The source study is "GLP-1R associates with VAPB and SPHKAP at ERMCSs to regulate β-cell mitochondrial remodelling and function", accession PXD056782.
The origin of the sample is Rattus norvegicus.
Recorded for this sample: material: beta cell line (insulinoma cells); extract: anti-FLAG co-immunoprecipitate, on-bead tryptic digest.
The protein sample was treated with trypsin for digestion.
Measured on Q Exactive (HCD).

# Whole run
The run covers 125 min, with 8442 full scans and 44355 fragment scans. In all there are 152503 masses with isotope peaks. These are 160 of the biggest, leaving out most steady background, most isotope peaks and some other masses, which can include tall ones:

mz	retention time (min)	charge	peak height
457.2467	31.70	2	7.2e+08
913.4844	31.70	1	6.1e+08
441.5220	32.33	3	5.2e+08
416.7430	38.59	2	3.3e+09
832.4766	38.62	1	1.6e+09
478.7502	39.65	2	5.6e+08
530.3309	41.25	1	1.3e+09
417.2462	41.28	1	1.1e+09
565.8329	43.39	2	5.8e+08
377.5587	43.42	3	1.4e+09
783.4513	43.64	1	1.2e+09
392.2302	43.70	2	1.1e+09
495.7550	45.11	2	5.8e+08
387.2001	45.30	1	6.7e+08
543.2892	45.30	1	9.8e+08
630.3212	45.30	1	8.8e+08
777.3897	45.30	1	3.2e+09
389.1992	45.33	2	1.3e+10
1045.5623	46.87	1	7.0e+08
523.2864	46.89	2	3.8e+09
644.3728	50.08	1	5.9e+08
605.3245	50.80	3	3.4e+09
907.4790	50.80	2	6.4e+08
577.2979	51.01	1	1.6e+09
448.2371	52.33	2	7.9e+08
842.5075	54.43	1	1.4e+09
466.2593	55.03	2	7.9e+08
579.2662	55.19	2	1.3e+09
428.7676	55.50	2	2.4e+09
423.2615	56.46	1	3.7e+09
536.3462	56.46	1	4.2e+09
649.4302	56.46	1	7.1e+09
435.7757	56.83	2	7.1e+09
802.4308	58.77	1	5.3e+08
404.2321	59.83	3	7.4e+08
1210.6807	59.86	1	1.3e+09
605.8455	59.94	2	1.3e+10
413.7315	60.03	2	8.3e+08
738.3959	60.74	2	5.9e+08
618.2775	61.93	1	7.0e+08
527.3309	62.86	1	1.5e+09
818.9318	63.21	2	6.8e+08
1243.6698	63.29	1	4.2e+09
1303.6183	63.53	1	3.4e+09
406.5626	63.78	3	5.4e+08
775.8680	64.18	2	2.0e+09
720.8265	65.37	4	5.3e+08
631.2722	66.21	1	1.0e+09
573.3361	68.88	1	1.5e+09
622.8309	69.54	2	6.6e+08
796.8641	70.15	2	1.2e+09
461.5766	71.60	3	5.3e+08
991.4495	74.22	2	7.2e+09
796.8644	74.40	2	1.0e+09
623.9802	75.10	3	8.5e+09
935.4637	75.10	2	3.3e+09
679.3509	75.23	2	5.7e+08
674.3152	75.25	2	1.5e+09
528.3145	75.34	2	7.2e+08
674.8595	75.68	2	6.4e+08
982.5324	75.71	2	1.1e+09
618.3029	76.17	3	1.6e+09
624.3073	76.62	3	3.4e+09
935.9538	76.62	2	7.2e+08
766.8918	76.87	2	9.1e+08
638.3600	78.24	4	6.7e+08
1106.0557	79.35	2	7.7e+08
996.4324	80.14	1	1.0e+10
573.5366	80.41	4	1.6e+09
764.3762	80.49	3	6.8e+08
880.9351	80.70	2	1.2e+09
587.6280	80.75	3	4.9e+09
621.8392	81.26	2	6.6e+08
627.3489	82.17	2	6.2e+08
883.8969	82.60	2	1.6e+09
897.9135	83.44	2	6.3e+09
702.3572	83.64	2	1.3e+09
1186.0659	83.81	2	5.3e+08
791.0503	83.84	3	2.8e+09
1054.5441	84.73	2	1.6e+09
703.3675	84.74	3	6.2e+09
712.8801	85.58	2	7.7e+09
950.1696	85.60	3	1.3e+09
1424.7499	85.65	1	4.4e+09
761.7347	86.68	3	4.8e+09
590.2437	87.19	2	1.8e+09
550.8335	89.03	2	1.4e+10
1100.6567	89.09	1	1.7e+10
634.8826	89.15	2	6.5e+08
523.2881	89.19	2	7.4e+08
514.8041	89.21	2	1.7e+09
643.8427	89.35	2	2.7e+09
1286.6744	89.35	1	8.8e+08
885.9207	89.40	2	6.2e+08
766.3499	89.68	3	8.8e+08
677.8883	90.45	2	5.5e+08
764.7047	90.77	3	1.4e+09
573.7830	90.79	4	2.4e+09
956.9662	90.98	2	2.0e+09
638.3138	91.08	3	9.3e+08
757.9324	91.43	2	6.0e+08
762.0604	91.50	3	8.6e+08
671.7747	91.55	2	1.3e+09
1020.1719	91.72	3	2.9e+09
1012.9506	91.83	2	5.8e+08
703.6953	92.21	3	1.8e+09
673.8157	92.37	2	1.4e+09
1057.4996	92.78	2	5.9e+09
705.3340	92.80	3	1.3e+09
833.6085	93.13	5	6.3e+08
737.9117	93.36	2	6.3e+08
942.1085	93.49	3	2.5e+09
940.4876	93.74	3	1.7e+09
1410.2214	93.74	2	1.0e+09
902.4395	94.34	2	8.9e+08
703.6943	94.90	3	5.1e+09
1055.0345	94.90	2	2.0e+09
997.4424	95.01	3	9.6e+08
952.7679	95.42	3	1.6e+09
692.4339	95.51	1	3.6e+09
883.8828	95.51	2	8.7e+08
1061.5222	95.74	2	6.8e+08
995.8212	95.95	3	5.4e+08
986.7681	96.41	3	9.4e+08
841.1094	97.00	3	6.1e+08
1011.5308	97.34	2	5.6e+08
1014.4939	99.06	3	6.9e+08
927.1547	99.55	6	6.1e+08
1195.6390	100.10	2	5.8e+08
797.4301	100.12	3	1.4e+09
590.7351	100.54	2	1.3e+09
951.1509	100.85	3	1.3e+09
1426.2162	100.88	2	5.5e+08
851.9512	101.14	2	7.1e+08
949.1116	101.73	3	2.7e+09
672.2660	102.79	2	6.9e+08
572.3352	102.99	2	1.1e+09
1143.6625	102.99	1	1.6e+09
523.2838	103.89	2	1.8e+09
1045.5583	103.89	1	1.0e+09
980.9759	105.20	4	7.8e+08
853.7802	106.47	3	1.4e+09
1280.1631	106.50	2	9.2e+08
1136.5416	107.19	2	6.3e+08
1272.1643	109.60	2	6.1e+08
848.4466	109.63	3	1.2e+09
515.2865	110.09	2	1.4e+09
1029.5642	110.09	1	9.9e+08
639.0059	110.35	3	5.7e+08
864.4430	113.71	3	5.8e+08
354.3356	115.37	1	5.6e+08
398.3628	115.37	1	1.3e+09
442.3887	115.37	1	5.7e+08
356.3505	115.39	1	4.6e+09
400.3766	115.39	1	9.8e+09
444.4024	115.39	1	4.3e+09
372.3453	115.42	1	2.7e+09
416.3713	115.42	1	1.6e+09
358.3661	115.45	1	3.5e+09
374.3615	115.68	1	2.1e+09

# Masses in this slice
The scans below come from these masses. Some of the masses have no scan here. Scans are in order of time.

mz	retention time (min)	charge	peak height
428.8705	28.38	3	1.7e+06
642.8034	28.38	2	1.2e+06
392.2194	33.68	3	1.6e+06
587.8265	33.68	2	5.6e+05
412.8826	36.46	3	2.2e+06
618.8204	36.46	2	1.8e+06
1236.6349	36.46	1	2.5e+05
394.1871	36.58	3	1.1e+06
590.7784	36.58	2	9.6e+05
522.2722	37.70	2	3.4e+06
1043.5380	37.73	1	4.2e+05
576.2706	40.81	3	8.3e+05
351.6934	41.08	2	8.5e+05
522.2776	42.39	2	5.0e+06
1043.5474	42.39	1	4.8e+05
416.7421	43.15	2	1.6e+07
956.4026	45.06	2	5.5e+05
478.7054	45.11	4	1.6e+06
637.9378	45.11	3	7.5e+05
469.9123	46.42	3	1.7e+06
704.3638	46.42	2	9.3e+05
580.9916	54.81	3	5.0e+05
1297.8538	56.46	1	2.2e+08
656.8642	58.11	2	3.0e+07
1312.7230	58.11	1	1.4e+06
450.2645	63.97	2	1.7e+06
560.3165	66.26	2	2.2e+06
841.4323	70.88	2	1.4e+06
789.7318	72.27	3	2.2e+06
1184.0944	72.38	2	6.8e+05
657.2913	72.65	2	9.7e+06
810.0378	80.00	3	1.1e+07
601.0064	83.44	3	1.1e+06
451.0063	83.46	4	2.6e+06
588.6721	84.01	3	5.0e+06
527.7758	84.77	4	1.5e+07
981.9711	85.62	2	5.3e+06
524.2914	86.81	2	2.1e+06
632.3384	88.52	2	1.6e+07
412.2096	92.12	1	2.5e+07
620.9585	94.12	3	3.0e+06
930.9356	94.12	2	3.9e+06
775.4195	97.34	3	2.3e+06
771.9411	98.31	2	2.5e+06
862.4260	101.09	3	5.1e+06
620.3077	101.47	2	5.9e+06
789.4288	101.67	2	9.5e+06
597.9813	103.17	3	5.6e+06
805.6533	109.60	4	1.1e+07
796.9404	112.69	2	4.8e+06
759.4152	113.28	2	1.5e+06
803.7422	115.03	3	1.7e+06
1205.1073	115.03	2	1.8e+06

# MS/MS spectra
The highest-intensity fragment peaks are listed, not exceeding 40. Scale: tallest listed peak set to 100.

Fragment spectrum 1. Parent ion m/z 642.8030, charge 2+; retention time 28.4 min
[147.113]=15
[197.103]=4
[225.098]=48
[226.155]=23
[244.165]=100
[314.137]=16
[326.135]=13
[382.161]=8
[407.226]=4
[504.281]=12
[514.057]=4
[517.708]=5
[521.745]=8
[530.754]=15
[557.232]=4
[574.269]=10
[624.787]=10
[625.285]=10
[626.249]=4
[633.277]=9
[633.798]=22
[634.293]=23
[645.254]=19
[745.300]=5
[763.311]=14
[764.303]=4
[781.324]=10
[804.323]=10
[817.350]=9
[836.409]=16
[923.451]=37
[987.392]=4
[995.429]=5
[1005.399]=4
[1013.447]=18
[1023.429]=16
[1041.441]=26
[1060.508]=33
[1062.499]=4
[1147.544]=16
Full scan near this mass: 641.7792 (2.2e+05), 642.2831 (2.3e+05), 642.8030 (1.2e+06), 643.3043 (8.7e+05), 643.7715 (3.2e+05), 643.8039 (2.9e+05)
Peak assignments: 147.113 [y1 +K] | 244.165 [y2 +P] | 407.226 [y3 +Y] | 504.281 [y4 +P] | 836.409 [y8] | 923.451 [y9 +S] | 1060.508 [y10 +H] | 530.754 [y10++] | 1147.544 [y11 +S] | 574.269 [y11++] | 225.098 [b2 +HS] | 781.324 [b8] | 1041.441 [b10 +PY] | 226.155 [y2-H2O] | 521.745 [y10-H2O++] | 763.311 [b8-H2O] | 382.161 [b8-H2O++] | 1023.429 [b10-H2O] | 197.103 [a2] | 1013.447 [a10] | 633.798 [precursor-H2O++] | 634.293 [precursor-NH3++]
Ranked matches:
  HSHSGSTSPYPK, firm

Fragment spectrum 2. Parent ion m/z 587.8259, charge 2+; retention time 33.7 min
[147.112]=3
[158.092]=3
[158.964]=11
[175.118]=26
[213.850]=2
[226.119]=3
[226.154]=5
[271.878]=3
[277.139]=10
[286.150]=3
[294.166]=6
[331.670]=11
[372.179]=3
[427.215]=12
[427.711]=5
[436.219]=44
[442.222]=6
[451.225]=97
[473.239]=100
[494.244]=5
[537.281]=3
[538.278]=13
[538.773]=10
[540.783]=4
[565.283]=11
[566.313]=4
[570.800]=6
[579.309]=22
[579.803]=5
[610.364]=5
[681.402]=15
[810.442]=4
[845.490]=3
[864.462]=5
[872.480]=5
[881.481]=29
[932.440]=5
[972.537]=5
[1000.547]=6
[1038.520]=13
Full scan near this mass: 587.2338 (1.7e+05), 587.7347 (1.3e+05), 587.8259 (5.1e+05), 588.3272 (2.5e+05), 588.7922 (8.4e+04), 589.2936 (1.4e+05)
Peak assignments: 175.118 [y1 +R] | 610.364 [y5] | 681.402 [y6 +A] | 810.442 [y7 +E] | 881.481 [y8 +A] | 294.166 [b2 +HR] | 494.244 [b4 +AE] | 565.283 [b5 +A] | 331.670 [b6++ +P] | 872.480 [b8 +PL] | 158.092 [y1-NH3] | 286.150 [y2-NH3] | 864.462 [y8-NH3] | 277.139 [b2-NH3] | 579.309 [precursor-NH3++]
Ranked matches:
  HRAEAPPLQR, firm

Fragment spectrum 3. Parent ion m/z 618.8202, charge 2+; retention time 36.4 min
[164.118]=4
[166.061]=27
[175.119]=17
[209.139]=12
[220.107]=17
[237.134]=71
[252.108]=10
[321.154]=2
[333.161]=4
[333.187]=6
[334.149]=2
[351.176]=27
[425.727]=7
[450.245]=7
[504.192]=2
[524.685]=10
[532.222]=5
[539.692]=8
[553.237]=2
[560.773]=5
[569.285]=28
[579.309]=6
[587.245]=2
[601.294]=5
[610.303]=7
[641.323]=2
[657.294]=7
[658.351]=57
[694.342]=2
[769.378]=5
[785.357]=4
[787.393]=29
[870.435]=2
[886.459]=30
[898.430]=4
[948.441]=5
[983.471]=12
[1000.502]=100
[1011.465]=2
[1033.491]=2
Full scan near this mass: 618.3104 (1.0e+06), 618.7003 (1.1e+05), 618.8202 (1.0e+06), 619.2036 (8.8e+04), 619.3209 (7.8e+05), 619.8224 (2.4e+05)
Peak assignments: 175.119 [y1 +R] | 333.187 [y3 +SA] | 658.351 [y6 +PVE] | 787.393 [y7 +E] | 886.459 [y8 +V] | 1000.502 [y9 +N] | 569.285 [y10++ +H] | 237.134 [b2 +VH] | 351.176 [b3 +N] | 450.245 [b4 +V] | 641.323 [y6-NH3] | 769.378 [y7-H2O] | 983.471 [y9-NH3] | 560.773 [y10-NH3++] | 334.149 [b3-NH3] | 209.139 [a2] | 610.303 [precursor-NH3++] | 252.108 [int. HN]
Ranked matches:
  VHNVEPVESAR, firm

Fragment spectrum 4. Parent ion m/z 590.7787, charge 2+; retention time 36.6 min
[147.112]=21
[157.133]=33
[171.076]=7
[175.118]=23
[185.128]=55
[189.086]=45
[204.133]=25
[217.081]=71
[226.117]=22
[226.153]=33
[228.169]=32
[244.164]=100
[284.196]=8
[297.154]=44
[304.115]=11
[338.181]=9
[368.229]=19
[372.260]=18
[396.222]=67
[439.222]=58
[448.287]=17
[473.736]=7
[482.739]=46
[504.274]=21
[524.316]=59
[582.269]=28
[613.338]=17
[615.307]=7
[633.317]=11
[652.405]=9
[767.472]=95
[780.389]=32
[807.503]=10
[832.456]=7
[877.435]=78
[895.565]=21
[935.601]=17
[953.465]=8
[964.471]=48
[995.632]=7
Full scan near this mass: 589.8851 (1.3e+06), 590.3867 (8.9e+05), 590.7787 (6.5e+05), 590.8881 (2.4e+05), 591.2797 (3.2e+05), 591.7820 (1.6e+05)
Peak assignments: 147.112 [y1 +K] | 204.133 [y2 +G] | 504.274 [y5 +GKN[+0.9840]] | 633.317 [y6 +E] | 780.389 [y7 +F] | 877.435 [y8 +P] | 439.222 [y8++] | 964.471 [y9 +S] | 482.739 [y9++] | 217.081 [b2 +SE] | 304.115 [b3 +S] | 615.307 [y6-H2O] | 473.736 [y9-H2O++] | 189.086 [a2] | 582.269 [precursor-NH3++]
Ranked matches:
  SESPFEGKN[+0.9840]GK, good

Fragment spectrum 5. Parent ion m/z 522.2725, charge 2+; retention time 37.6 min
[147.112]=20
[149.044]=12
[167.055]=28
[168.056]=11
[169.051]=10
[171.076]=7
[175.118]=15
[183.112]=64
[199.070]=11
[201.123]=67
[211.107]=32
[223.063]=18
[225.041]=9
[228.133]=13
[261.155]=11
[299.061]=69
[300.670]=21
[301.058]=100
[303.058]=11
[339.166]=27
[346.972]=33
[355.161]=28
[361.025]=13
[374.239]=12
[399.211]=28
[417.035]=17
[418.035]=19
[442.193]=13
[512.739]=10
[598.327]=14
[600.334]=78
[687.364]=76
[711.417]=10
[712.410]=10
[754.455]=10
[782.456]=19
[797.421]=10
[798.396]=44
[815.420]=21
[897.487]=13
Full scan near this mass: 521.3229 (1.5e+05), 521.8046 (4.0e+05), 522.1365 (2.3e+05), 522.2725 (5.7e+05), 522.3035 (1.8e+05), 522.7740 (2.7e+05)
Peak assignments: 147.112 [y1 +K] | 374.239 [y3 +QV] | 600.334 [y5 +PE] | 300.670 [y5++] | 687.364 [y6 +S] | 815.420 [y7 +Q] | 798.396 [y7-NH3] | 399.211 [y7-H2O++] | 211.107 [b2-H2O] | 339.166 [b3-H2O] | 201.123 [a2] | 228.133 [int. VQ] | 355.161 [int. PEQ] | 442.193 [int. QSPE]
Ranked matches:
  EVQSPEQVK, firm

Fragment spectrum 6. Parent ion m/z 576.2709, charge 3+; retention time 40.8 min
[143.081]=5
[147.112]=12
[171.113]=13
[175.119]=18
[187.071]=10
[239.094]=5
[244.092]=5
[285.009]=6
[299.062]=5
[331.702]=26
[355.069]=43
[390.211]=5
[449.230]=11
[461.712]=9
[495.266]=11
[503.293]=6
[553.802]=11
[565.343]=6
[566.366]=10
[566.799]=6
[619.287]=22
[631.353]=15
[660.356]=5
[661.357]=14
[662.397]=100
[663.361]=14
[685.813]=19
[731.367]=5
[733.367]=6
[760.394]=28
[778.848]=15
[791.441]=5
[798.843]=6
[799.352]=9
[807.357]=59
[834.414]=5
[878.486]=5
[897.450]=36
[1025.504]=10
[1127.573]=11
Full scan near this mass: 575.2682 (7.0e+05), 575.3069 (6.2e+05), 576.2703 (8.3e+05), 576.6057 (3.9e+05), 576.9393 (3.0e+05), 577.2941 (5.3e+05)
Peak assignments: 175.119 [y1 +R] | 390.211 [y3 +NT] | 503.293 [y4 +L] | 631.353 [y5 +Q] | 760.394 [y6 +E] | 897.450 [y7 +H] | 449.230 [y7++] | 1025.504 [y8 +Q] | 685.813 [y11++ +DET] | 778.848 [y13++ +GE] | 807.357 [y14++ +G] | 171.113 [b2 +LG] | 798.843 [y14-NH3++] | 244.092 [int. GGE]
Ranked matches:
  LGGEDETQHEQLNTR, firm

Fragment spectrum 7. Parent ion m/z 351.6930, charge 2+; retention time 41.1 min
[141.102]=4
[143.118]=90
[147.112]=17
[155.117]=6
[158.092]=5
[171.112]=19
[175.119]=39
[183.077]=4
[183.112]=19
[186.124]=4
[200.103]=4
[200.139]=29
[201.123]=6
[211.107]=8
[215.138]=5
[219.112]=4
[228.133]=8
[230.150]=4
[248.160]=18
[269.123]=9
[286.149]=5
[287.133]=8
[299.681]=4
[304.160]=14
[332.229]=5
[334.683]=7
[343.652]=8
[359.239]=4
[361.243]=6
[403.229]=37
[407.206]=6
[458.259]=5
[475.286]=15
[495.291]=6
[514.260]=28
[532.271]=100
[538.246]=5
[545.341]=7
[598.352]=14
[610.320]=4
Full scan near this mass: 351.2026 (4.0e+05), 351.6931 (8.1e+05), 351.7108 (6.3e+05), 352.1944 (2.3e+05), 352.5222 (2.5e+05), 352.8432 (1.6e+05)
Peak assignments: 147.112 [y1 +K] | 403.229 [y4 +QGA] | 532.271 [y5 +E] | 171.112 [b2 +GL] | 200.139 [y2-H2O] | 201.123 [y2-NH3] | 514.260 [y5-H2O] | 143.118 [a2]
Ranked matches:
  GLEQGAK, speculative

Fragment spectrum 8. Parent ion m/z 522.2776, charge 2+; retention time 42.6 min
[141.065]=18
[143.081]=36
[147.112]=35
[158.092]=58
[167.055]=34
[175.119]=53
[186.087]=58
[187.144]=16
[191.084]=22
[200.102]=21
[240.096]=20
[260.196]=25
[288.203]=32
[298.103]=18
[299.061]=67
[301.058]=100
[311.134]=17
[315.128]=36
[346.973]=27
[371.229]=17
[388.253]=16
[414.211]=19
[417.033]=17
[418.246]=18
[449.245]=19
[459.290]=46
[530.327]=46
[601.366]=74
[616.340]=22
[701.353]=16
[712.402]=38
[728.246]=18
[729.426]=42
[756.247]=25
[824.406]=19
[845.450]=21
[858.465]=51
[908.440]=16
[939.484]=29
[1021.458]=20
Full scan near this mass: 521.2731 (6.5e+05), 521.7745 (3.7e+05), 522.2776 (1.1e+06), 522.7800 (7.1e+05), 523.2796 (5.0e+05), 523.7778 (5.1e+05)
Peak assignments: 147.112 [y1 +K] | 260.196 [y2 +L] | 388.253 [y3 +Q] | 459.290 [y4 +A] | 530.327 [y5 +A] | 601.366 [y6 +A] | 729.426 [y7 +Q] | 858.465 [y8 +E] | 186.087 [b2 +NA] | 315.128 [b3 +E] | 371.229 [y3-NH3] | 712.402 [y7-NH3] | 298.103 [b3-NH3] | 158.092 [a2] | 143.081 [int. AA] | 200.102 [int. QA]
Ranked matches:
  NAEQAAAQLK, firm

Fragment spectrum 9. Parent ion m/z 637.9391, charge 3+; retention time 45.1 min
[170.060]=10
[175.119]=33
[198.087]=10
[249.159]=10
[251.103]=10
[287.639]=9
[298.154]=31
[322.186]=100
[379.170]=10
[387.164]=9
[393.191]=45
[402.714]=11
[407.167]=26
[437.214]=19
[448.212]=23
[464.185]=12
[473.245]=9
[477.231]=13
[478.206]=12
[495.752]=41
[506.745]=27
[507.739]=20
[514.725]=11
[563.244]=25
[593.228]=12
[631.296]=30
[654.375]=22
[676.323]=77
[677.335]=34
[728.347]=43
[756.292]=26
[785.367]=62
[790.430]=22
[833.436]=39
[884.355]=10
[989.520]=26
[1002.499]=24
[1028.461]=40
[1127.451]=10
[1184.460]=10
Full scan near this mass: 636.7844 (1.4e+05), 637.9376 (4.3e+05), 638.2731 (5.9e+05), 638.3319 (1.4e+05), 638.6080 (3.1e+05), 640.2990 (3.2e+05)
Peak assignments: 175.119 [y1 +R] | 322.186 [y2 +F] | 437.214 [y3 +D] | 287.639 [y4++ +H] | 631.296 [y5 +G] | 728.347 [y6 +P] | 785.367 [y7 +G] | 393.191 [y7++] | 1028.461 [y10 +GGE] | 514.725 [y10++] | 407.167 [b4] | 478.206 [b5 +A] | 593.228 [b6 +D] | 756.292 [b7 +Y] | 884.355 [b8 +Q] | 1127.451 [b11 +GGE] | 1184.460 [b12 +G] | 379.170 [a4]
Ranked matches:
  DGPHADYQGGEGPGHDFR, firm

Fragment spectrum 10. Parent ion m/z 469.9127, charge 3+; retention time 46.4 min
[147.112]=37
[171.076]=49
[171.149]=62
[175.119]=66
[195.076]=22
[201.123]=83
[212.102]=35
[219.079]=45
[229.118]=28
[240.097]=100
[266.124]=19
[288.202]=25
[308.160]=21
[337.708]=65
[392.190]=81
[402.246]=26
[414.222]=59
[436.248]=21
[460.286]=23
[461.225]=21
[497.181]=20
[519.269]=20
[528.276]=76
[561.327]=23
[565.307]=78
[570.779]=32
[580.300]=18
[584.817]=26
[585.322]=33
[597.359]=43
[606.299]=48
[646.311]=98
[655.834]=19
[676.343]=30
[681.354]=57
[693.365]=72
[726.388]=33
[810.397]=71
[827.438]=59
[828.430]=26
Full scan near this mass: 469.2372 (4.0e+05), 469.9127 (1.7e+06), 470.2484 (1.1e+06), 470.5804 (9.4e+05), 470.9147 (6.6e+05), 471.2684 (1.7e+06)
Peak assignments: 147.112 [y1 +K] | 460.286 [y4 +QGK] | 726.388 [y6 +EH] | 827.438 [y7 +T] | 414.222 [y7++] | 528.276 [y9++ +DL] | 584.817 [y10++ +L] | 240.097 [b2 +[-17.0265]-QQ] | 519.269 [y9-H2O++] | 212.102 [a2] | 585.322 [y10++ isotope]
Ranked matches:
  [-17.0265]-QQLDLTEHQGKK, firm

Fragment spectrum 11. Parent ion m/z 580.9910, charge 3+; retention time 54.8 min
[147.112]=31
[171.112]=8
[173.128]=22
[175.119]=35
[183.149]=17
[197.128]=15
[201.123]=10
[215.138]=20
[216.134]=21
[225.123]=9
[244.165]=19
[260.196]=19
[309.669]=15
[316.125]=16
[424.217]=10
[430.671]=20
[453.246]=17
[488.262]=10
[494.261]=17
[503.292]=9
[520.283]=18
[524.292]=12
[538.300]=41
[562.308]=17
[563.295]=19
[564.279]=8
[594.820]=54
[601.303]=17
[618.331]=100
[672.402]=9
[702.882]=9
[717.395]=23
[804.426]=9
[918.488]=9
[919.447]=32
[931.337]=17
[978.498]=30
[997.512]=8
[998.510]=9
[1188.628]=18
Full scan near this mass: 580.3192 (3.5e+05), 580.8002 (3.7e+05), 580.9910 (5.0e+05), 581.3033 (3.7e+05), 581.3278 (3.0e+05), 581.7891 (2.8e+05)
Peak assignments: 175.119 [y1 +R] | 618.331 [y5] | 309.669 [y5++] | 717.395 [y6 +V] | 804.426 [y7 +S] | 978.498 [y9 +SS] | 1188.628 [y11 +PL] | 594.820 [y11++] | 225.123 [b2 +[-17.0265]-QL] | 601.303 [y5-NH3] | 197.128 [a2] | 173.128 [int. IS-CO] | 201.123 [int. IS] | 216.134 [int. SK] | 316.125 [int. SNN]
Ranked matches:
  [-17.0265]-QLISKPLSSSVSNNKR, good

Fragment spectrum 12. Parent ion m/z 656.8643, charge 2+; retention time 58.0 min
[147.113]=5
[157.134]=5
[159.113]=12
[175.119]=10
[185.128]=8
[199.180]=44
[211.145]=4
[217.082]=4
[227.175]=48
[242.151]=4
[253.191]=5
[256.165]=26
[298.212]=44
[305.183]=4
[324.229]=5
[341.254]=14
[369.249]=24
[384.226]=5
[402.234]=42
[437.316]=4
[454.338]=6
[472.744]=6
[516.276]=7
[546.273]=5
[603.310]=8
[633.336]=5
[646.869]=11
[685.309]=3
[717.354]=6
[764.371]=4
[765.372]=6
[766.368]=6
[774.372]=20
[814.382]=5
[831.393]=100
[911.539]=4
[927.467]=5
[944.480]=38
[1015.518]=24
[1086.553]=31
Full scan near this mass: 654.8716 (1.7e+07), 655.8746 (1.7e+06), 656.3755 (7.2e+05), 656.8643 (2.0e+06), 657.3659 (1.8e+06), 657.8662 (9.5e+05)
Peak assignments: 147.113 [y1 +K] | 305.183 [y3 +SA] | 402.234 [y4 +P] | 516.276 [y5 +N] | 603.310 [y6 +S] | 717.354 [y7 +N] | 774.372 [y8 +G] | 831.393 [y9 +G] | 944.480 [y10 +L] | 472.744 [y10++] | 1015.518 [y11 +A] | 1086.553 [y12 +A] | 227.175 [b2 +LL] | 298.212 [b3 +A] | 369.249 [b4 +A] | 384.226 [y4-H2O] | 199.180 [a2] | 341.254 [a4] | 157.134 [int. LA-CO] | 185.128 [int. LA] | 242.151 [int. ALG] | 256.165 [int. LAA]
Ranked matches:
  LLAALGGNSNPSAK, firm

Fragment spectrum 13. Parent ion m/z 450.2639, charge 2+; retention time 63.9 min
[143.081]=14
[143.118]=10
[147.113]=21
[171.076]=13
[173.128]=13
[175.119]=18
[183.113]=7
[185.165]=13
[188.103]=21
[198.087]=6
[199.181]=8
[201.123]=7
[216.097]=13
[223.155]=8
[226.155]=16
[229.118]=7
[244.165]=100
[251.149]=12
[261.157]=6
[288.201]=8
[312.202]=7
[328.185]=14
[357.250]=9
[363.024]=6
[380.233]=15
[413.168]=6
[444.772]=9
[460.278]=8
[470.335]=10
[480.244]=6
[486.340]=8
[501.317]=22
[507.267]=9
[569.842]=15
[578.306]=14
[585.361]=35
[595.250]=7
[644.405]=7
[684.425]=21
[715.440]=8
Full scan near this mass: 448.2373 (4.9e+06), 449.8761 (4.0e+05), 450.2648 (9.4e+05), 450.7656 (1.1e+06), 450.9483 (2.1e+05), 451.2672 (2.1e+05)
Peak assignments: 147.113 [y1 +K] | 244.165 [y2 +P] | 357.250 [y3 +L] | 470.335 [y4 +L] | 585.361 [y5 +D] | 684.425 [y6 +V] | 216.097 [b2 +NT] | 226.155 [y2-H2O] | 198.087 [b2-H2O] | 413.168 [b4-NH3] | 188.103 [a2] | 173.128 [int. TV-CO] | 183.113 [int. TV-H2O] | 201.123 [int. TV] | 229.118 [int. DL] | 328.185 [int. VDL]
Ranked matches:
  NTVDLLPK, firm

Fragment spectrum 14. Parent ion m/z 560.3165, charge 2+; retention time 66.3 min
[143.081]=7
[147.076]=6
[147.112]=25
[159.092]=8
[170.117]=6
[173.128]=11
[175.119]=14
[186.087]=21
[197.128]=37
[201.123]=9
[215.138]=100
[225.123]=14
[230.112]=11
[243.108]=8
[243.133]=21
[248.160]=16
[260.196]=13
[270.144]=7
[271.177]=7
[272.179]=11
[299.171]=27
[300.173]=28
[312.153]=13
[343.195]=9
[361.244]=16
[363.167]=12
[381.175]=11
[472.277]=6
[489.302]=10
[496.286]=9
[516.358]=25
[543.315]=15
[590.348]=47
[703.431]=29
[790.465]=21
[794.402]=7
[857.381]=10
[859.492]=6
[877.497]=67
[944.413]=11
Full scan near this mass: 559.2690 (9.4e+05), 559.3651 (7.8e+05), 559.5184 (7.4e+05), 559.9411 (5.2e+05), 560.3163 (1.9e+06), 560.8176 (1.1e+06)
Peak assignments: 147.112 [y1 +K] | 248.160 [y2 +T] | 361.244 [y3 +L] | 489.302 [y4 +Q] | 590.348 [y5 +T] | 703.431 [y6 +L] | 790.465 [y7 +S] | 877.497 [y8 +S] | 243.133 [b2 +EI] | 472.277 [y4-NH3] | 859.492 [y8-H2O] | 225.123 [b2-H2O] | 312.153 [b3-H2O] | 215.138 [a2] | 173.128 [int. IS-CO] | 201.123 [int. IS] | 230.112 [int. TQ] | 343.195 [int. LTQ]
Ranked matches:
  EISSLTQLTK, firm

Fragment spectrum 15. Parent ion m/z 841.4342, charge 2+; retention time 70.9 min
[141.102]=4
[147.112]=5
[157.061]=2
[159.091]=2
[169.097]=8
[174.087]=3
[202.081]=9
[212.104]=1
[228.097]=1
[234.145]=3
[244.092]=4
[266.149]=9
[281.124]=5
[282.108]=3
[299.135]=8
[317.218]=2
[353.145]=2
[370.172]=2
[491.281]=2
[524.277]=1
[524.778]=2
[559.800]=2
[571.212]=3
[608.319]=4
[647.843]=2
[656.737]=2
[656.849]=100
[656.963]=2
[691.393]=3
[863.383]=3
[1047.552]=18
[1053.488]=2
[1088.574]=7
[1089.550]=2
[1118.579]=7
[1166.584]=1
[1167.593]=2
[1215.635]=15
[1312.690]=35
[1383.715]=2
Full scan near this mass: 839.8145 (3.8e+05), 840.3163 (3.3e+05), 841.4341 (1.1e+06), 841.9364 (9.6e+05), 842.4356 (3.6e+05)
Peak assignments: 147.112 [y1 +K] | 317.218 [y3 +GL] | 491.281 [y5 +SS] | 691.393 [y7 +SI] | 1047.552 [y10 +PMQ] | 524.277 [y10++] | 1118.579 [y11 +A] | 559.800 [y11++] | 1215.635 [y12 +P] | 608.319 [y12++] | 1312.690 [y13 +P] | 656.849 [y13++] | 1383.715 [y14 +A] | 202.081 [b2 +NS] | 299.135 [b3 +P] | 370.172 [b4 +A] | 647.843 [y13-H2O++] | 281.124 [b3-H2O] | 282.108 [b3-NH3] | 353.145 [b4-NH3] | 174.087 [a2] | 141.102 [int. PA-CO] | 169.097 [int. PA] | 266.149 [int. PAP] | 524.778 [y10++ isotope]
Ranked matches:
  NSPAPPAPMQSISSGLK, firm

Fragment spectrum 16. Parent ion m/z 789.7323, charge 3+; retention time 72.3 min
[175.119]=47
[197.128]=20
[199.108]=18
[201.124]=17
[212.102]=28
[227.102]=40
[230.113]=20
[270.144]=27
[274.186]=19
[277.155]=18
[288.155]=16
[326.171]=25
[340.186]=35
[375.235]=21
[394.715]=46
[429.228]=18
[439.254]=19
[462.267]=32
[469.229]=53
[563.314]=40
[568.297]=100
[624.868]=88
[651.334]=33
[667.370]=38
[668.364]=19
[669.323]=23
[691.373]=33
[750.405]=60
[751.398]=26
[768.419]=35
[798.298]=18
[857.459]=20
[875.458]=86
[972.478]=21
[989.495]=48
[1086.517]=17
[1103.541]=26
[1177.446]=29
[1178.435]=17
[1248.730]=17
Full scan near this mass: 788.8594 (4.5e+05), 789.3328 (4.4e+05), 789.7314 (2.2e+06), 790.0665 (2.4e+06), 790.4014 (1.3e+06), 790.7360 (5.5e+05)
Peak assignments: 175.119 [y1 +R] | 274.186 [y2 +V] | 375.235 [y3 +T] | 462.267 [y4 +S] | 563.314 [y5 +T] | 691.373 [y6 +Q] | 394.715 [y7++ +P] | 875.458 [y8 +S] | 989.495 [y9 +N] | 1103.541 [y10 +N] | 197.128 [b2 +VP] | 326.171 [b3 +E] | 439.254 [b4 +I] | 568.297 [b5 +E] | 667.370 [b6 +V] | 768.419 [b7 +T] | 429.228 [y8-H2O++] | 972.478 [y9-NH3] | 1086.517 [y10-NH3] | 750.405 [b7-H2O] | 199.108 [int. PE-CO] | 201.124 [int. VT] | 212.102 [int. PN] | 227.102 [int. PE] | 230.113 [int. QT] | 270.144 [int. STV-H2O] | 288.155 [int. STV] | 340.186 [int. PEI] | 469.229 [int. PEIE]
Ranked matches:
  VPEIEVTVEGPNNNSPQTSTVR, firm

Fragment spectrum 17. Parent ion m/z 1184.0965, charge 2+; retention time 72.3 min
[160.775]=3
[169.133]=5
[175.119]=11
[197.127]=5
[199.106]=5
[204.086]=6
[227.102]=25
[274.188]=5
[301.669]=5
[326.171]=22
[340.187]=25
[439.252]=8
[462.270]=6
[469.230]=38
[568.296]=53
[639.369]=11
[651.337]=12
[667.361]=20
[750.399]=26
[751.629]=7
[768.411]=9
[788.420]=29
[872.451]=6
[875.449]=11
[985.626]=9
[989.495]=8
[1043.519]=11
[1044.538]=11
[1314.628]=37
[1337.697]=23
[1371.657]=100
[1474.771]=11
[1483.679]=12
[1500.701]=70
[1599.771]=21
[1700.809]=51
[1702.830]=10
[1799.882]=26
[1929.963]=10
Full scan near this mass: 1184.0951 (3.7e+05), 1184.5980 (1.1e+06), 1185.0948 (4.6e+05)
The same neutral mass as scan 16, at another charge and at about the same time. Shared peaks include that scan's b5, b6, b7, y1, y2, y4, y8 and y9.
Peak assignments: 175.119 [y1 +R] | 274.188 [y2 +V] | 462.270 [y4 +ST] | 788.420 [y7 +PQT] | 875.449 [y8 +S] | 989.495 [y9 +N] | 1314.628 [y12 +PNN] | 1371.657 [y13 +G] | 1500.701 [y14 +E] | 1599.771 [y15 +V] | 1700.809 [y16 +T] | 1799.882 [y17 +V] | 197.127 [b2 +VP] | 326.171 [b3 +E] | 439.252 [b4 +I] | 568.296 [b5 +E] | 667.361 [b6 +V] | 768.411 [b7 +T] | 1483.679 [y14-NH3] | 750.399 [b7-H2O] | 169.133 [a2] | 639.369 [a6] | 199.106 [int. PE-CO] | 227.102 [int. PE] | 340.187 [int. PEI] | 469.230 [int. PEIE]
Ranked matches:
  VPEIEVTVEGPNNNSPQTSTVR, firm

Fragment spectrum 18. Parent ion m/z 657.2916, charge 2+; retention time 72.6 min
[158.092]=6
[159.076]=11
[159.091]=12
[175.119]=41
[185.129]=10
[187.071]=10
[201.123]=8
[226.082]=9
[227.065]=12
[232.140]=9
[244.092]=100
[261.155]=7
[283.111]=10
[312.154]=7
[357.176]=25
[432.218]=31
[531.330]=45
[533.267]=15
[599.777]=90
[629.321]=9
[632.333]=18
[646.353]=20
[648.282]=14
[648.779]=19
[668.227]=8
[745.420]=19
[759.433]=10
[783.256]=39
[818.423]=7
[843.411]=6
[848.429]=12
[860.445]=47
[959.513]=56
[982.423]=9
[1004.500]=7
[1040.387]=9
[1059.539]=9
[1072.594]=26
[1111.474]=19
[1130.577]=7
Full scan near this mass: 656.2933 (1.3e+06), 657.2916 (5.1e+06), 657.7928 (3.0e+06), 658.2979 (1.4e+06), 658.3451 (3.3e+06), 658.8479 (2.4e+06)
Peak assignments: 175.119 [y1 +R] | 531.330 [y5] | 646.353 [y6 +D] | 848.429 [y8 +MA] | 599.777 [y11++ +AQE[+21.9819]] | 187.071 [b2 +DA] | 668.227 [b6] | 783.256 [b7 +D] | 1040.387 [b10 +SLG] | 158.092 [y1-NH3] | 629.321 [y6-NH3] | 982.423 [y9-NH3] | 159.076 [a2] | 648.282 [precursor-H2O++] | 648.779 [precursor-NH3++] | 201.123 [int. SL]
Ranked matches:
  DAQEMADSLGVR, carrying a sodium ion in place of a proton (+21.982 Da) at an undetermined site, good

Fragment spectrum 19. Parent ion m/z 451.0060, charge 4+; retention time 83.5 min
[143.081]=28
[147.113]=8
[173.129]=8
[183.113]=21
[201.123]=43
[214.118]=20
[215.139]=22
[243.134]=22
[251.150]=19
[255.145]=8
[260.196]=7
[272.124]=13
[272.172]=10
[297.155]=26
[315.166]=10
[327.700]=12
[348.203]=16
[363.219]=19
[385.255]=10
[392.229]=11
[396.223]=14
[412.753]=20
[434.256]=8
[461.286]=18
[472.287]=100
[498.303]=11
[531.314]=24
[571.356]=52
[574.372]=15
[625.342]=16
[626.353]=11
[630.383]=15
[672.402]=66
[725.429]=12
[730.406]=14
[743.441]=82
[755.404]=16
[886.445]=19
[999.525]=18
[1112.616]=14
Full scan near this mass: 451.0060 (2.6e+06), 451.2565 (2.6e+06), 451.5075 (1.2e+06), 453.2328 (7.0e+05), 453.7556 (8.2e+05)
Peak assignments: 147.113 [y1 +K] | 260.196 [y2 +L] | 498.303 [y4 +TH] | 626.353 [y5 +Q] | 755.404 [y6 +E] | 886.445 [y7 +M] | 999.525 [y8 +L] | 1112.616 [y9 +L] | 625.342 [y10++ +H] | 730.406 [y12++ +PL] | 243.134 [b2 +IE] | 215.139 [a2] | 348.203 [int. PLH] | 461.286 [int. PLHL] | 574.372 [int. PLHLL]
Ranked matches:
  IEVPLHLLMEQTHLK, firm

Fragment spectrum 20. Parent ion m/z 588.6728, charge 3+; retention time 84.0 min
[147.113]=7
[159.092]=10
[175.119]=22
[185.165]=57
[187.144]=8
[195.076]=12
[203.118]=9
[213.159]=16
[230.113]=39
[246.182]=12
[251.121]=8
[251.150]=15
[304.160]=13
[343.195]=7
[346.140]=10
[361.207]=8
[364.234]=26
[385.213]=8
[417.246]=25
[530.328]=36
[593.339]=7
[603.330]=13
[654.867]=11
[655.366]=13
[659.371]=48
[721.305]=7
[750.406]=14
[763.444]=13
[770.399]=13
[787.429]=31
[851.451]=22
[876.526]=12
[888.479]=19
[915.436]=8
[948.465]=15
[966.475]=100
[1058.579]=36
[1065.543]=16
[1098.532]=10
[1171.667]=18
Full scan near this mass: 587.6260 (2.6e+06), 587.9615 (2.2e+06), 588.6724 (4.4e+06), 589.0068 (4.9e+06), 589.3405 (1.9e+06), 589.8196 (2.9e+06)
Peak assignments: 175.119 [y1 +R] | 304.160 [y2 +E] | 417.246 [y3 +I] | 530.328 [y4 +L] | 659.371 [y5 +E] | 787.429 [y6 +Q] | 888.479 [y7 +T] | 1058.579 [y9 +GL] | 1171.667 [y10 +L] | 654.867 [y11++ +H] | 230.113 [b2 +TQ] | 343.195 [b3 +L] | 593.339 [b5 +LH] | 763.444 [b7 +LG] | 876.526 [b8 +L] | 770.399 [y6-NH3] | 385.213 [y6-H2O++] | 251.150 [int. LH] | 364.234 [int. LLH] | 655.366 [y11++ isotope]
Ranked matches:
  TQLLHLGLTQELIER, firm

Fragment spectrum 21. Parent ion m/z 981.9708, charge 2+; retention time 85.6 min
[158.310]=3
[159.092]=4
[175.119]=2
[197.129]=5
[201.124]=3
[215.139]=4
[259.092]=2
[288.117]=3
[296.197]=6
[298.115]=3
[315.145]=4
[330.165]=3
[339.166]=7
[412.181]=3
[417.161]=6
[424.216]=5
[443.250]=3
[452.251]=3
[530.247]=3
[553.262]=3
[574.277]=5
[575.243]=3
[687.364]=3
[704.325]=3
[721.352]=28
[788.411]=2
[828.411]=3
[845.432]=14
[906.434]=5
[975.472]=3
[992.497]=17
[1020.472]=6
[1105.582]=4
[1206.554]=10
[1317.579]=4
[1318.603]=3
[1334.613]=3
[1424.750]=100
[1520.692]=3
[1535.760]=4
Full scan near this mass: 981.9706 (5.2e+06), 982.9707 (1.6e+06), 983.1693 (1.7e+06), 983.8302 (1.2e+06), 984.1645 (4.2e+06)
Peak assignments: 424.216 [y3 +NYK] | 553.262 [y4 +E] | 721.352 [y6 +PA] | 906.434 [y8 +GQ] | 1020.472 [y9 +N] | 1206.554 [y10 +W] | 1334.613 [y11 +Q] | 1520.692 [y12 +W] | 215.139 [b2 +IT] | 443.250 [b4 +VE] | 704.325 [y6-NH3] | 1317.579 [y11-NH3] | 197.129 [b2-H2O] | 296.197 [b3-H2O] | 330.165 [int. TVE] | 412.181 [int. PAEN] | 575.243 [int. PAENY] | 159.092 [Imm-W]
Ranked matches:
  ITVEWQWNGQPAENYK, firm

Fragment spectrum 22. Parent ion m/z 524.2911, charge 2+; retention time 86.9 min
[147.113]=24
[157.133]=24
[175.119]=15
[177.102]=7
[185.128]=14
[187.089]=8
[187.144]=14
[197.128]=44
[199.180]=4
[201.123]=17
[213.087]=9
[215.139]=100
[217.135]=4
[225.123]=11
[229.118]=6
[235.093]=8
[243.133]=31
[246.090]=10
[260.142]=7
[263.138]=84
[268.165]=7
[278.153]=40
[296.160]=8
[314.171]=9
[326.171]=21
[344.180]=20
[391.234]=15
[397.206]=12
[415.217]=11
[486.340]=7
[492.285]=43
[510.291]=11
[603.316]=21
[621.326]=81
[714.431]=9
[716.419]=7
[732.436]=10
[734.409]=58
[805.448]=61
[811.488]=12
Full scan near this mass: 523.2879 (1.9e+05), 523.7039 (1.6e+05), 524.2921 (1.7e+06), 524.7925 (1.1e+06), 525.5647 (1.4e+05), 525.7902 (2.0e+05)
Peak assignments: 147.113 [y1 +K] | 278.153 [y2 +M] | 391.234 [y3 +L] | 492.285 [y4 +T] | 621.326 [y5 +E] | 734.409 [y6 +L] | 805.448 [y7 +A] | 243.133 [b2 +EL] | 314.171 [b3 +A] | 260.142 [y2-H2O] | 603.316 [y5-H2O] | 225.123 [b2-H2O] | 296.160 [b3-H2O] | 215.139 [a2] | 157.133 [int. LA-CO] | 185.128 [int. LA] | 326.171 [int. LET-H2O] | 344.180 [int. LET] | 415.217 [int. ALET]
Ranked matches:
  ELALETLMK, firm

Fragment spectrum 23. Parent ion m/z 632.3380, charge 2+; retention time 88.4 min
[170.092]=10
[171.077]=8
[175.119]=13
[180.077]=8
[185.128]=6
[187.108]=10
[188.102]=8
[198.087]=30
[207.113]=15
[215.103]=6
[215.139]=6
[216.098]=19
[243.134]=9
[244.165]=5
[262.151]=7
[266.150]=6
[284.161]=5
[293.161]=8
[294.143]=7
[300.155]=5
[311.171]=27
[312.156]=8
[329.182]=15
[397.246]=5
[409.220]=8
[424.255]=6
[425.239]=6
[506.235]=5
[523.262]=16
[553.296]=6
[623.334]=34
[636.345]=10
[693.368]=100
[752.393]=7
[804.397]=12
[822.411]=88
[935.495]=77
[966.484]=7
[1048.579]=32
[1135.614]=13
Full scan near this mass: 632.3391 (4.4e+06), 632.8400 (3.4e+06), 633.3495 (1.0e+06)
Peak assignments: 175.119 [y1 +R] | 262.151 [y2 +S] | 409.220 [y3 +F] | 523.262 [y4 +N] | 636.345 [y5 +L] | 693.368 [y6 +G] | 822.411 [y7 +E] | 935.495 [y8 +L] | 1048.579 [y9 +I] | 1135.614 [y10 +S] | 216.098 [b2 +QS] | 329.182 [b3 +I] | 506.235 [y4-NH3] | 804.397 [y7-H2O] | 198.087 [b2-H2O] | 311.171 [b3-H2O] | 312.156 [b3-NH3] | 424.255 [b4-H2O] | 425.239 [b4-NH3] | 553.296 [b5-H2O] | 188.102 [a2] | 623.334 [precursor-H2O++] | 215.139 [int. LE-CO] | 243.134 [int. LE] | 300.155 [int. LEG]
Ranked matches:
  QSILEGLNFSR, firm

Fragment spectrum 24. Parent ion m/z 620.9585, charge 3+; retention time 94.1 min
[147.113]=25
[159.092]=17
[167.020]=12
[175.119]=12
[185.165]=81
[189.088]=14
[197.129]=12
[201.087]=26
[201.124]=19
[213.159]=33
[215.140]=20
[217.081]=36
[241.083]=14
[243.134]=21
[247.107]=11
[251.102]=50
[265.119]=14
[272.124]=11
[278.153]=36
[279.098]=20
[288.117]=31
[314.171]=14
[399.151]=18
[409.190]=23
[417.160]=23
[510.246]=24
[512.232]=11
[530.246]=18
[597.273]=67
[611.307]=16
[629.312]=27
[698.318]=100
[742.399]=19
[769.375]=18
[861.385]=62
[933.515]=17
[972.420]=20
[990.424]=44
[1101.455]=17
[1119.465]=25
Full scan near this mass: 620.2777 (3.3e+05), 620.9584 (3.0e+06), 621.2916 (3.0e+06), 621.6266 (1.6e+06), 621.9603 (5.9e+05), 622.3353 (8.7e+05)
Peak assignments: 147.113 [y1 +K] | 278.153 [y2 +M] | 409.190 [y3 +M] | 510.246 [y4 +T] | 597.273 [y5 +S] | 698.318 [y6 +T] | 861.385 [y7 +Y] | 990.424 [y8 +E] | 1119.465 [y9 +E] | 213.159 [b2 +VI] | 629.312 [b6] | 742.399 [b7 +L] | 247.107 [y4-NH3++] | 972.420 [y8-H2O] | 1101.455 [y9-H2O] | 611.307 [b6-H2O] | 185.165 [a2] | 189.088 [int. TS] | 201.087 [int. EA] | 201.124 [int. IS] | 215.140 [int. EL-CO] | 217.081 [int. SE] | 243.134 [int. EL] | 265.119 [int. YT] | 288.117 [int. SEA] | 314.171 [int. AEL] | 417.160 [int. SEAE]
Ranked matches:
  VISEAELEEYTSTMMK, firm

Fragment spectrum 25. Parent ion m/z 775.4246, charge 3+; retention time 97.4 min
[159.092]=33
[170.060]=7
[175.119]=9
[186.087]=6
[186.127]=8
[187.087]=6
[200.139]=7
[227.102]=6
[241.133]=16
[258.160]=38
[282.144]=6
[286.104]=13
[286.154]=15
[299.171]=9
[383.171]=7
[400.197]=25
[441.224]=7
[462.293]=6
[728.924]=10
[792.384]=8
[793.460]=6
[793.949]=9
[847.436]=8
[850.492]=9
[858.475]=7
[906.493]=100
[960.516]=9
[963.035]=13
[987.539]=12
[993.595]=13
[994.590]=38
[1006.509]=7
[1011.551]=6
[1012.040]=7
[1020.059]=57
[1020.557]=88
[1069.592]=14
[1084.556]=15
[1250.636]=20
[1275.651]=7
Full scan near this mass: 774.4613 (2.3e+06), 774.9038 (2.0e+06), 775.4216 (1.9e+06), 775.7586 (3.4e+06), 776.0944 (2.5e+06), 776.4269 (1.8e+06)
Peak assignments: 175.119 [y1 +R] | 987.539 [y8] | 728.924 [y12++] | 906.493 [y15++ +PEE] | 963.035 [y16++ +L] | 1020.059 [y17++ +N] | 1069.592 [y18++ +V] | 286.154 [b2 +WV] | 400.197 [b3 +N] | 441.224 [y3-NH3] | 1011.551 [y17-NH3++] | 383.171 [b3-NH3] | 258.160 [a2] | 227.102 [int. PE] | 159.092 [Imm-W] | 1020.557 [y17++ isotope]
Ranked matches:
  WVNLPEESLLRPAYVVPWR, good

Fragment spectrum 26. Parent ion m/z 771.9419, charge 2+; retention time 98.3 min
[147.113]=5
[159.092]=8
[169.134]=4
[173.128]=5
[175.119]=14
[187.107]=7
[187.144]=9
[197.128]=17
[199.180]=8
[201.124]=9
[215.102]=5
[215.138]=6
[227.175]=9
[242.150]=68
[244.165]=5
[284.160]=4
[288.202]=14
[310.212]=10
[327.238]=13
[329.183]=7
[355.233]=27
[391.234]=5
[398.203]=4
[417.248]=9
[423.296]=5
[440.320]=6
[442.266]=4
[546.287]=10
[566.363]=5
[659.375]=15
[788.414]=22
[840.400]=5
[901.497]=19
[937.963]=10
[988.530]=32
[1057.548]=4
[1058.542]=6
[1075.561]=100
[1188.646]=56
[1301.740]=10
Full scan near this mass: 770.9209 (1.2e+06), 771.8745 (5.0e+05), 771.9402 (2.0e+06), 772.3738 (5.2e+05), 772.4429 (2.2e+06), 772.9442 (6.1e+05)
Peak assignments: 175.119 [y1 +R] | 288.202 [y2 +L] | 417.248 [y3 +E] | 546.287 [y4 +E] | 659.375 [y5 +L] | 788.414 [y6 +E] | 901.497 [y7 +L] | 988.530 [y8 +S] | 1075.561 [y9 +S] | 1188.646 [y10 +L] | 1301.740 [y11 +L] | 242.150 [b3 +GAL] | 355.233 [b4 +L] | 1057.548 [y9-H2O] | 1058.542 [y9-NH3] | 327.238 [a4] | 173.128 [int. LS-CO] | 199.180 [int. LL-CO] | 201.124 [int. LS] | 227.175 [int. LL]
Ranked matches:
  GALLLSSLELEELR, firm

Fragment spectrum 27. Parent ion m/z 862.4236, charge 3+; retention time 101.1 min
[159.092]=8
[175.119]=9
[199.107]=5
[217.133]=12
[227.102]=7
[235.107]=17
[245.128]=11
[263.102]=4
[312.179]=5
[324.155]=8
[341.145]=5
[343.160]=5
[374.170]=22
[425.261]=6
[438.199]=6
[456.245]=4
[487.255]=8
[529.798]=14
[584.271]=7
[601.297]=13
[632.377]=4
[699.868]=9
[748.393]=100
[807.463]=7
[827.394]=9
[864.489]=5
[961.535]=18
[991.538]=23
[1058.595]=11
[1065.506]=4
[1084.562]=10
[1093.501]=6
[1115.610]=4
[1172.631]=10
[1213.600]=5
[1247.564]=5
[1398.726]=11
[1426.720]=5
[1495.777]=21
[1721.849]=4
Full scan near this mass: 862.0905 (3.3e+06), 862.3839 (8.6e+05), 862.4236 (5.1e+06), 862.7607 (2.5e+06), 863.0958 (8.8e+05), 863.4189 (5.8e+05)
Peak assignments: 175.119 [y1 +R] | 312.179 [y2 +H] | 425.261 [y3 +L] | 807.463 [y6 +PWV] | 864.489 [y7 +G] | 961.535 [y8 +P] | 1058.595 [y9 +P] | 529.798 [y9++] | 1115.610 [y10 +G] | 1172.631 [y11 +G] | 1398.726 [y13 +PE] | 699.868 [y13++] | 1495.777 [y14 +P] | 748.393 [y14++] | 263.102 [b2 +DF] | 235.107 [a2] | 199.107 [int. PE-CO] | 217.133 [int. FP-CO] | 227.102 [int. PE] | 245.128 [int. FP] | 324.155 [int. PEP] | 341.145 [int. NPE] | 374.170 [int. PFE] | 438.199 [int. NPEP] | 487.255 [int. PFEL] | 601.297 [int. PFELN] | 159.092 [Imm-W]
Ranked matches:
  DFPFELNPEPPEGGPPGPWVLHR at M+1, fair
  DFPFELN[+0.9840]PEPPEGGPPGPWVLHR, speculative

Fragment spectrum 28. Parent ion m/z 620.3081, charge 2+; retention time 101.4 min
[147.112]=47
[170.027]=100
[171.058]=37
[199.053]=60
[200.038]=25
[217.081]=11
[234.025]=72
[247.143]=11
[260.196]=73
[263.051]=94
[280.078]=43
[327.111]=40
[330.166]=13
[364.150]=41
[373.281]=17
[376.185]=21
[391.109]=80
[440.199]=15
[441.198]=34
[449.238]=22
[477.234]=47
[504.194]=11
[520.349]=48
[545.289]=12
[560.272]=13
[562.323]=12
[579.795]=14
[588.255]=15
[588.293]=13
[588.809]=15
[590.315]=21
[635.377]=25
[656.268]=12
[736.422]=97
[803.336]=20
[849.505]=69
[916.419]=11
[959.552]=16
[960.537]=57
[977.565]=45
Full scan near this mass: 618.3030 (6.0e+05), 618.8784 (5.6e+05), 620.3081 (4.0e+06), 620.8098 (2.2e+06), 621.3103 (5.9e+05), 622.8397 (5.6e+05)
Peak assignments: 147.112 [y1 +K] | 260.196 [y2 +L] | 373.281 [y3 +I] | 520.349 [y4 +F] | 635.377 [y5 +D] | 736.422 [y6 +T] | 849.505 [y7 +L] | 977.565 [y8 +Q] | 263.051 [b2 +[+27.9949]-CM] | 391.109 [b3 +Q] | 504.194 [b4 +L] | 959.552 [y8-H2O] | 960.537 [y8-NH3] | 217.081 [int. TD] | 330.166 [int. LTD] | 364.150 [int. TDF] | 376.185 [int. DFI] | 477.234 [int. LTDF]
Ranked matches:
  [+27.9949]-CMQLTDFILK, good

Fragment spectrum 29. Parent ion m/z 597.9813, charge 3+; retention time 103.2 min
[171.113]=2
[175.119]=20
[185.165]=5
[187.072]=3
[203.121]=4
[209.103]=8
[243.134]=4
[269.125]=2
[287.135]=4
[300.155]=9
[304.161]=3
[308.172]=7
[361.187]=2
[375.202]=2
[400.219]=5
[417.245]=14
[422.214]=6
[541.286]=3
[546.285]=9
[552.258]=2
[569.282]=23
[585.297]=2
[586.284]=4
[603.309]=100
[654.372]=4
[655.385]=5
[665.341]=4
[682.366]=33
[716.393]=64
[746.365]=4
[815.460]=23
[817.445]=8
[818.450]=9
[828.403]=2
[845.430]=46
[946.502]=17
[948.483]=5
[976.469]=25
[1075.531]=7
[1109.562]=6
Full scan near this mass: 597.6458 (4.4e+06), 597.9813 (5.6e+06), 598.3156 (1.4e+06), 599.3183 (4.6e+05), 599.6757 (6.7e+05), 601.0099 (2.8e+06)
Peak assignments: 175.119 [y1 +R] | 304.161 [y2 +E] | 417.245 [y3 +L] | 546.285 [y4 +E] | 603.309 [y5 +G] | 716.393 [y6 +L] | 815.460 [y7 +V] | 946.502 [y8 +M] | 1109.562 [y9 +Y] | 209.103 [b2 +AH] | 308.172 [b3 +V] | 422.214 [b4 +N] | 569.282 [b5 +F] | 682.366 [b6 +L] | 845.430 [b7 +Y] | 976.469 [b8 +M] | 1075.531 [b9 +V] | 287.135 [y2-NH3] | 400.219 [y3-NH3] | 585.297 [y5-H2O] | 586.284 [y5-NH3] | 552.258 [b5-NH3] | 665.341 [b6-NH3] | 828.403 [b7-NH3] | 541.286 [a5] | 654.372 [a6] | 171.113 [int. LG] | 187.072 [int. GE] | 243.134 [int. EL] | 300.155 [int. LGE] | 361.187 [int. VNF] | 375.202 [int. NFL]
Ranked matches:
  AHVNFLYMVLGELER at M+1, firm

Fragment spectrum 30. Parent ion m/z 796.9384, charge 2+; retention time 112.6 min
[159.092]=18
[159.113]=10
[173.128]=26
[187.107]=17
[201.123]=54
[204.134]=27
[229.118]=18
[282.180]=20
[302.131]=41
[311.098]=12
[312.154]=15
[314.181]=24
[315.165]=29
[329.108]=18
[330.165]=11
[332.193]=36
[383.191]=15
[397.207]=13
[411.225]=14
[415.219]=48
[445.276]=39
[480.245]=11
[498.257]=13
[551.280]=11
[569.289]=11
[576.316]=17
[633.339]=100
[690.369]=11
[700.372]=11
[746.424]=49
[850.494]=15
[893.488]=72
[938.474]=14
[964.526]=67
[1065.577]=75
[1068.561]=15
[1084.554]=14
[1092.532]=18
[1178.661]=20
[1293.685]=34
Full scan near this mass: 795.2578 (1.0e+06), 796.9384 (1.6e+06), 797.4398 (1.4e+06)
Peak assignments: 204.134 [y2 +GK] | 332.193 [y3 +Q] | 445.276 [y4 +L] | 576.316 [y5 +M] | 633.339 [y6 +G] | 746.424 [y7 +L] | 893.488 [y8 +F] | 964.526 [y9 +A] | 1065.577 [y10 +T] | 1178.661 [y11 +L] | 1293.685 [y12 +D] | 201.123 [b2 +LS] | 415.219 [b4 +VD] | 187.107 [y2-NH3] | 314.181 [y3-H2O] | 315.165 [y3-NH3] | 282.180 [b3-H2O] | 397.207 [b4-H2O] | 173.128 [a2] | 229.118 [int. DL] | 312.154 [int. DLT-H2O] | 330.165 [int. DLT]
Ranked matches:
  LSVDLTAFLGMLQGK, firm

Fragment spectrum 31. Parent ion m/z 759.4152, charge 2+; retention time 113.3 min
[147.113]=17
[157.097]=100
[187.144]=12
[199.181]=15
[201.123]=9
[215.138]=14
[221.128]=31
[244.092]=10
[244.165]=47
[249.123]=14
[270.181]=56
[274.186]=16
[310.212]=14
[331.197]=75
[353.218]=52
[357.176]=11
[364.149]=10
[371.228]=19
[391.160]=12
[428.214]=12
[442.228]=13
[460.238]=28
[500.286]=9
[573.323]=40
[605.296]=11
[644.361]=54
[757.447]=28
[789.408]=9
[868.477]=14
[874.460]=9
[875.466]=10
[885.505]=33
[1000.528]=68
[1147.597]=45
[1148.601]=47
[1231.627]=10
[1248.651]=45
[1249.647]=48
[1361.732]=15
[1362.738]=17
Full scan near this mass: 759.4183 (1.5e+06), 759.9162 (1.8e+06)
Peak assignments: 147.113 [y1 +K] | 244.165 [y2 +P] | 331.197 [y3 +S] | 460.238 [y4 +E] | 573.323 [y5 +L] | 644.361 [y6 +A] | 757.447 [y7 +L] | 885.505 [y8 +Q] | 1000.528 [y9 +D] | 1147.597 [y10 +F] | 1248.651 [y11 +T] | 1361.732 [y12 +L] | 157.097 [b1 +[+43.0058]-I] | 270.181 [b2 +L] | 371.228 [b3 +T] | 874.460 [b7] | 442.228 [y4-H2O] | 868.477 [y8-NH3] | 1231.627 [y11-NH3] | 353.218 [b3-H2O] | 500.286 [b4-H2O] | 187.144 [int. LT-CO] | 215.138 [int. LT] | 221.128 [int. TF-CO] | 244.092 [int. DQ] | 249.123 [int. TF] | 357.176 [int. DQL] | 364.149 [int. TFD] | 391.160 [int. FDQ] | 428.214 [int. DQLA] | 875.466 [b7 isotope] | 1148.601 [y10 isotope] | 1249.647 [y11 isotope] | 1362.738 [y12 isotope]
Ranked matches:
  [+43.0058]-ILTFDQLALESPK, good

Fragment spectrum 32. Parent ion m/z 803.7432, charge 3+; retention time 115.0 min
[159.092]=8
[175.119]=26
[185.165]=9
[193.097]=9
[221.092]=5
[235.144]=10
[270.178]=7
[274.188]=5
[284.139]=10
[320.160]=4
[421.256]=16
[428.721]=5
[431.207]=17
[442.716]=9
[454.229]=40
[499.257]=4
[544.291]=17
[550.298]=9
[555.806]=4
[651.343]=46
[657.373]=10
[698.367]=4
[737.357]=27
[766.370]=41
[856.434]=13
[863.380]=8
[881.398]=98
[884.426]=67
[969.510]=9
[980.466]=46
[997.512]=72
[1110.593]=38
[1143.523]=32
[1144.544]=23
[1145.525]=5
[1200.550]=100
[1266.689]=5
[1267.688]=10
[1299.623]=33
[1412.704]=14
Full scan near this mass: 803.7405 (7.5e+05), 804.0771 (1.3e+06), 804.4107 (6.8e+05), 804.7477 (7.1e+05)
Peak assignments: 175.119 [y1 +R] | 274.188 [y2 +V] | 421.256 [y3 +F] | 550.298 [y4 +E] | 651.343 [y5 +T] | 766.370 [y6 +D] | 881.398 [y7 +D] | 980.466 [y8 +V] | 1143.523 [y9 +Y] | 1200.550 [y10 +G] | 1299.623 [y11 +V] | 1412.704 [y12 +I] | 454.229 [b5] | 737.357 [b7 +PW] | 884.426 [b8 +F] | 997.512 [b9 +I] | 1110.593 [b10 +I] | 1266.689 [b12 +VG] | 863.380 [y7-H2O] | 856.434 [a8] | 193.097 [int. GY-CO] | 221.092 [int. GY] | 270.178 [int. IVG] | 284.139 [int. PW] | 320.160 [int. VGY] | 431.207 [int. PWF] | 544.291 [int. PWFI] | 657.373 [int. PWFII] | 159.092 [Imm-W]
Ranked matches:
  PGLGEPWFIIVGYVDDTEFVR, firm

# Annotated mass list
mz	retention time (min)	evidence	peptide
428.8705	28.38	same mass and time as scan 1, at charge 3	HSHSGSTSPYPK
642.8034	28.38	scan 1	HSHSGSTSPYPK
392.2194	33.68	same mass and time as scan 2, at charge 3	HRAEAPPLQR
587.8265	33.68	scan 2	HRAEAPPLQR
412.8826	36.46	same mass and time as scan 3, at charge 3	VHNVEPVESAR
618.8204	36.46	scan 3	VHNVEPVESAR
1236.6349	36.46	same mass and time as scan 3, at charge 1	VHNVEPVESAR
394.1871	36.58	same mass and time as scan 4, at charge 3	SESPFEGKN[+0.9840]GK
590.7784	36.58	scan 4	SESPFEGKN[+0.9840]GK
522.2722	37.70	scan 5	EVQSPEQVK
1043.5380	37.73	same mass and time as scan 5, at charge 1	EVQSPEQVK
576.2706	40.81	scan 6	LGGEDETQHEQLNTR
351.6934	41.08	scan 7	GLEQGAK (only a guess)
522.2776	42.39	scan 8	NAEQAAAQLK
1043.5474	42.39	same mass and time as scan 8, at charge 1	NAEQAAAQLK
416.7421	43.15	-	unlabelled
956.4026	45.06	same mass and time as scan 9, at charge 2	DGPHADYQGGEGPGHDFR
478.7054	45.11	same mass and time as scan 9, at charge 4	DGPHADYQGGEGPGHDFR
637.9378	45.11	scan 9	DGPHADYQGGEGPGHDFR
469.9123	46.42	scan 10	[-17.0265]-QQLDLTEHQGKK
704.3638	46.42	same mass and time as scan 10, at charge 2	[-17.0265]-QQLDLTEHQGKK
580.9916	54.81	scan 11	[-17.0265]-QLISKPLSSSVSNNKR
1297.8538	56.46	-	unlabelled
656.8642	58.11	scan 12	LLAALGGNSNPSAK
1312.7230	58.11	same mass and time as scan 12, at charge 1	LLAALGGNSNPSAK
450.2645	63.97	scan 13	NTVDLLPK
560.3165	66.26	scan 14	EISSLTQLTK
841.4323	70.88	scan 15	NSPAPPAPMQSISSGLK
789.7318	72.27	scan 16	VPEIEVTVEGPNNNSPQTSTVR
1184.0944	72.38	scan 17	VPEIEVTVEGPNNNSPQTSTVR
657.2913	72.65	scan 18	DAQEMADSLGVR with a sodium ion in place of a proton (+21.982 Da) (unlocalised)
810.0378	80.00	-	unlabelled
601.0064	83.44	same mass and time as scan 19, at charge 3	IEVPLHLLMEQTHLK
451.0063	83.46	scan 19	IEVPLHLLMEQTHLK
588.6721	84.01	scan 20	TQLLHLGLTQELIER
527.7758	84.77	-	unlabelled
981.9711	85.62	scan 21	ITVEWQWNGQPAENYK
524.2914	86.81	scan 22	ELALETLMK
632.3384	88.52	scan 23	QSILEGLNFSR
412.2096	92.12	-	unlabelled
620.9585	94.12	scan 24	VISEAELEEYTSTMMK
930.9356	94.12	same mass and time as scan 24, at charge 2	VISEAELEEYTSTMMK
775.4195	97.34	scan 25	WVNLPEESLLRPAYVVPWR
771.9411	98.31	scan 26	GALLLSSLELEELR
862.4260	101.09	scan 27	DFPFELNPEPPEGGPPGPWVLHR at M+1 (uncertain)
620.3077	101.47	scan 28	[+27.9949]-CMQLTDFILK
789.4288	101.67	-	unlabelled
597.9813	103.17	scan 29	AHVNFLYMVLGELER at M+1
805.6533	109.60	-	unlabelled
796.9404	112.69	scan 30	LSVDLTAFLGMLQGK
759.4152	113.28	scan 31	[+43.0058]-ILTFDQLALESPK
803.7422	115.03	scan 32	PGLGEPWFIIVGYVDDTEFVR
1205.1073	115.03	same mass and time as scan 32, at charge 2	PGLGEPWFIIVGYVDDTEFVR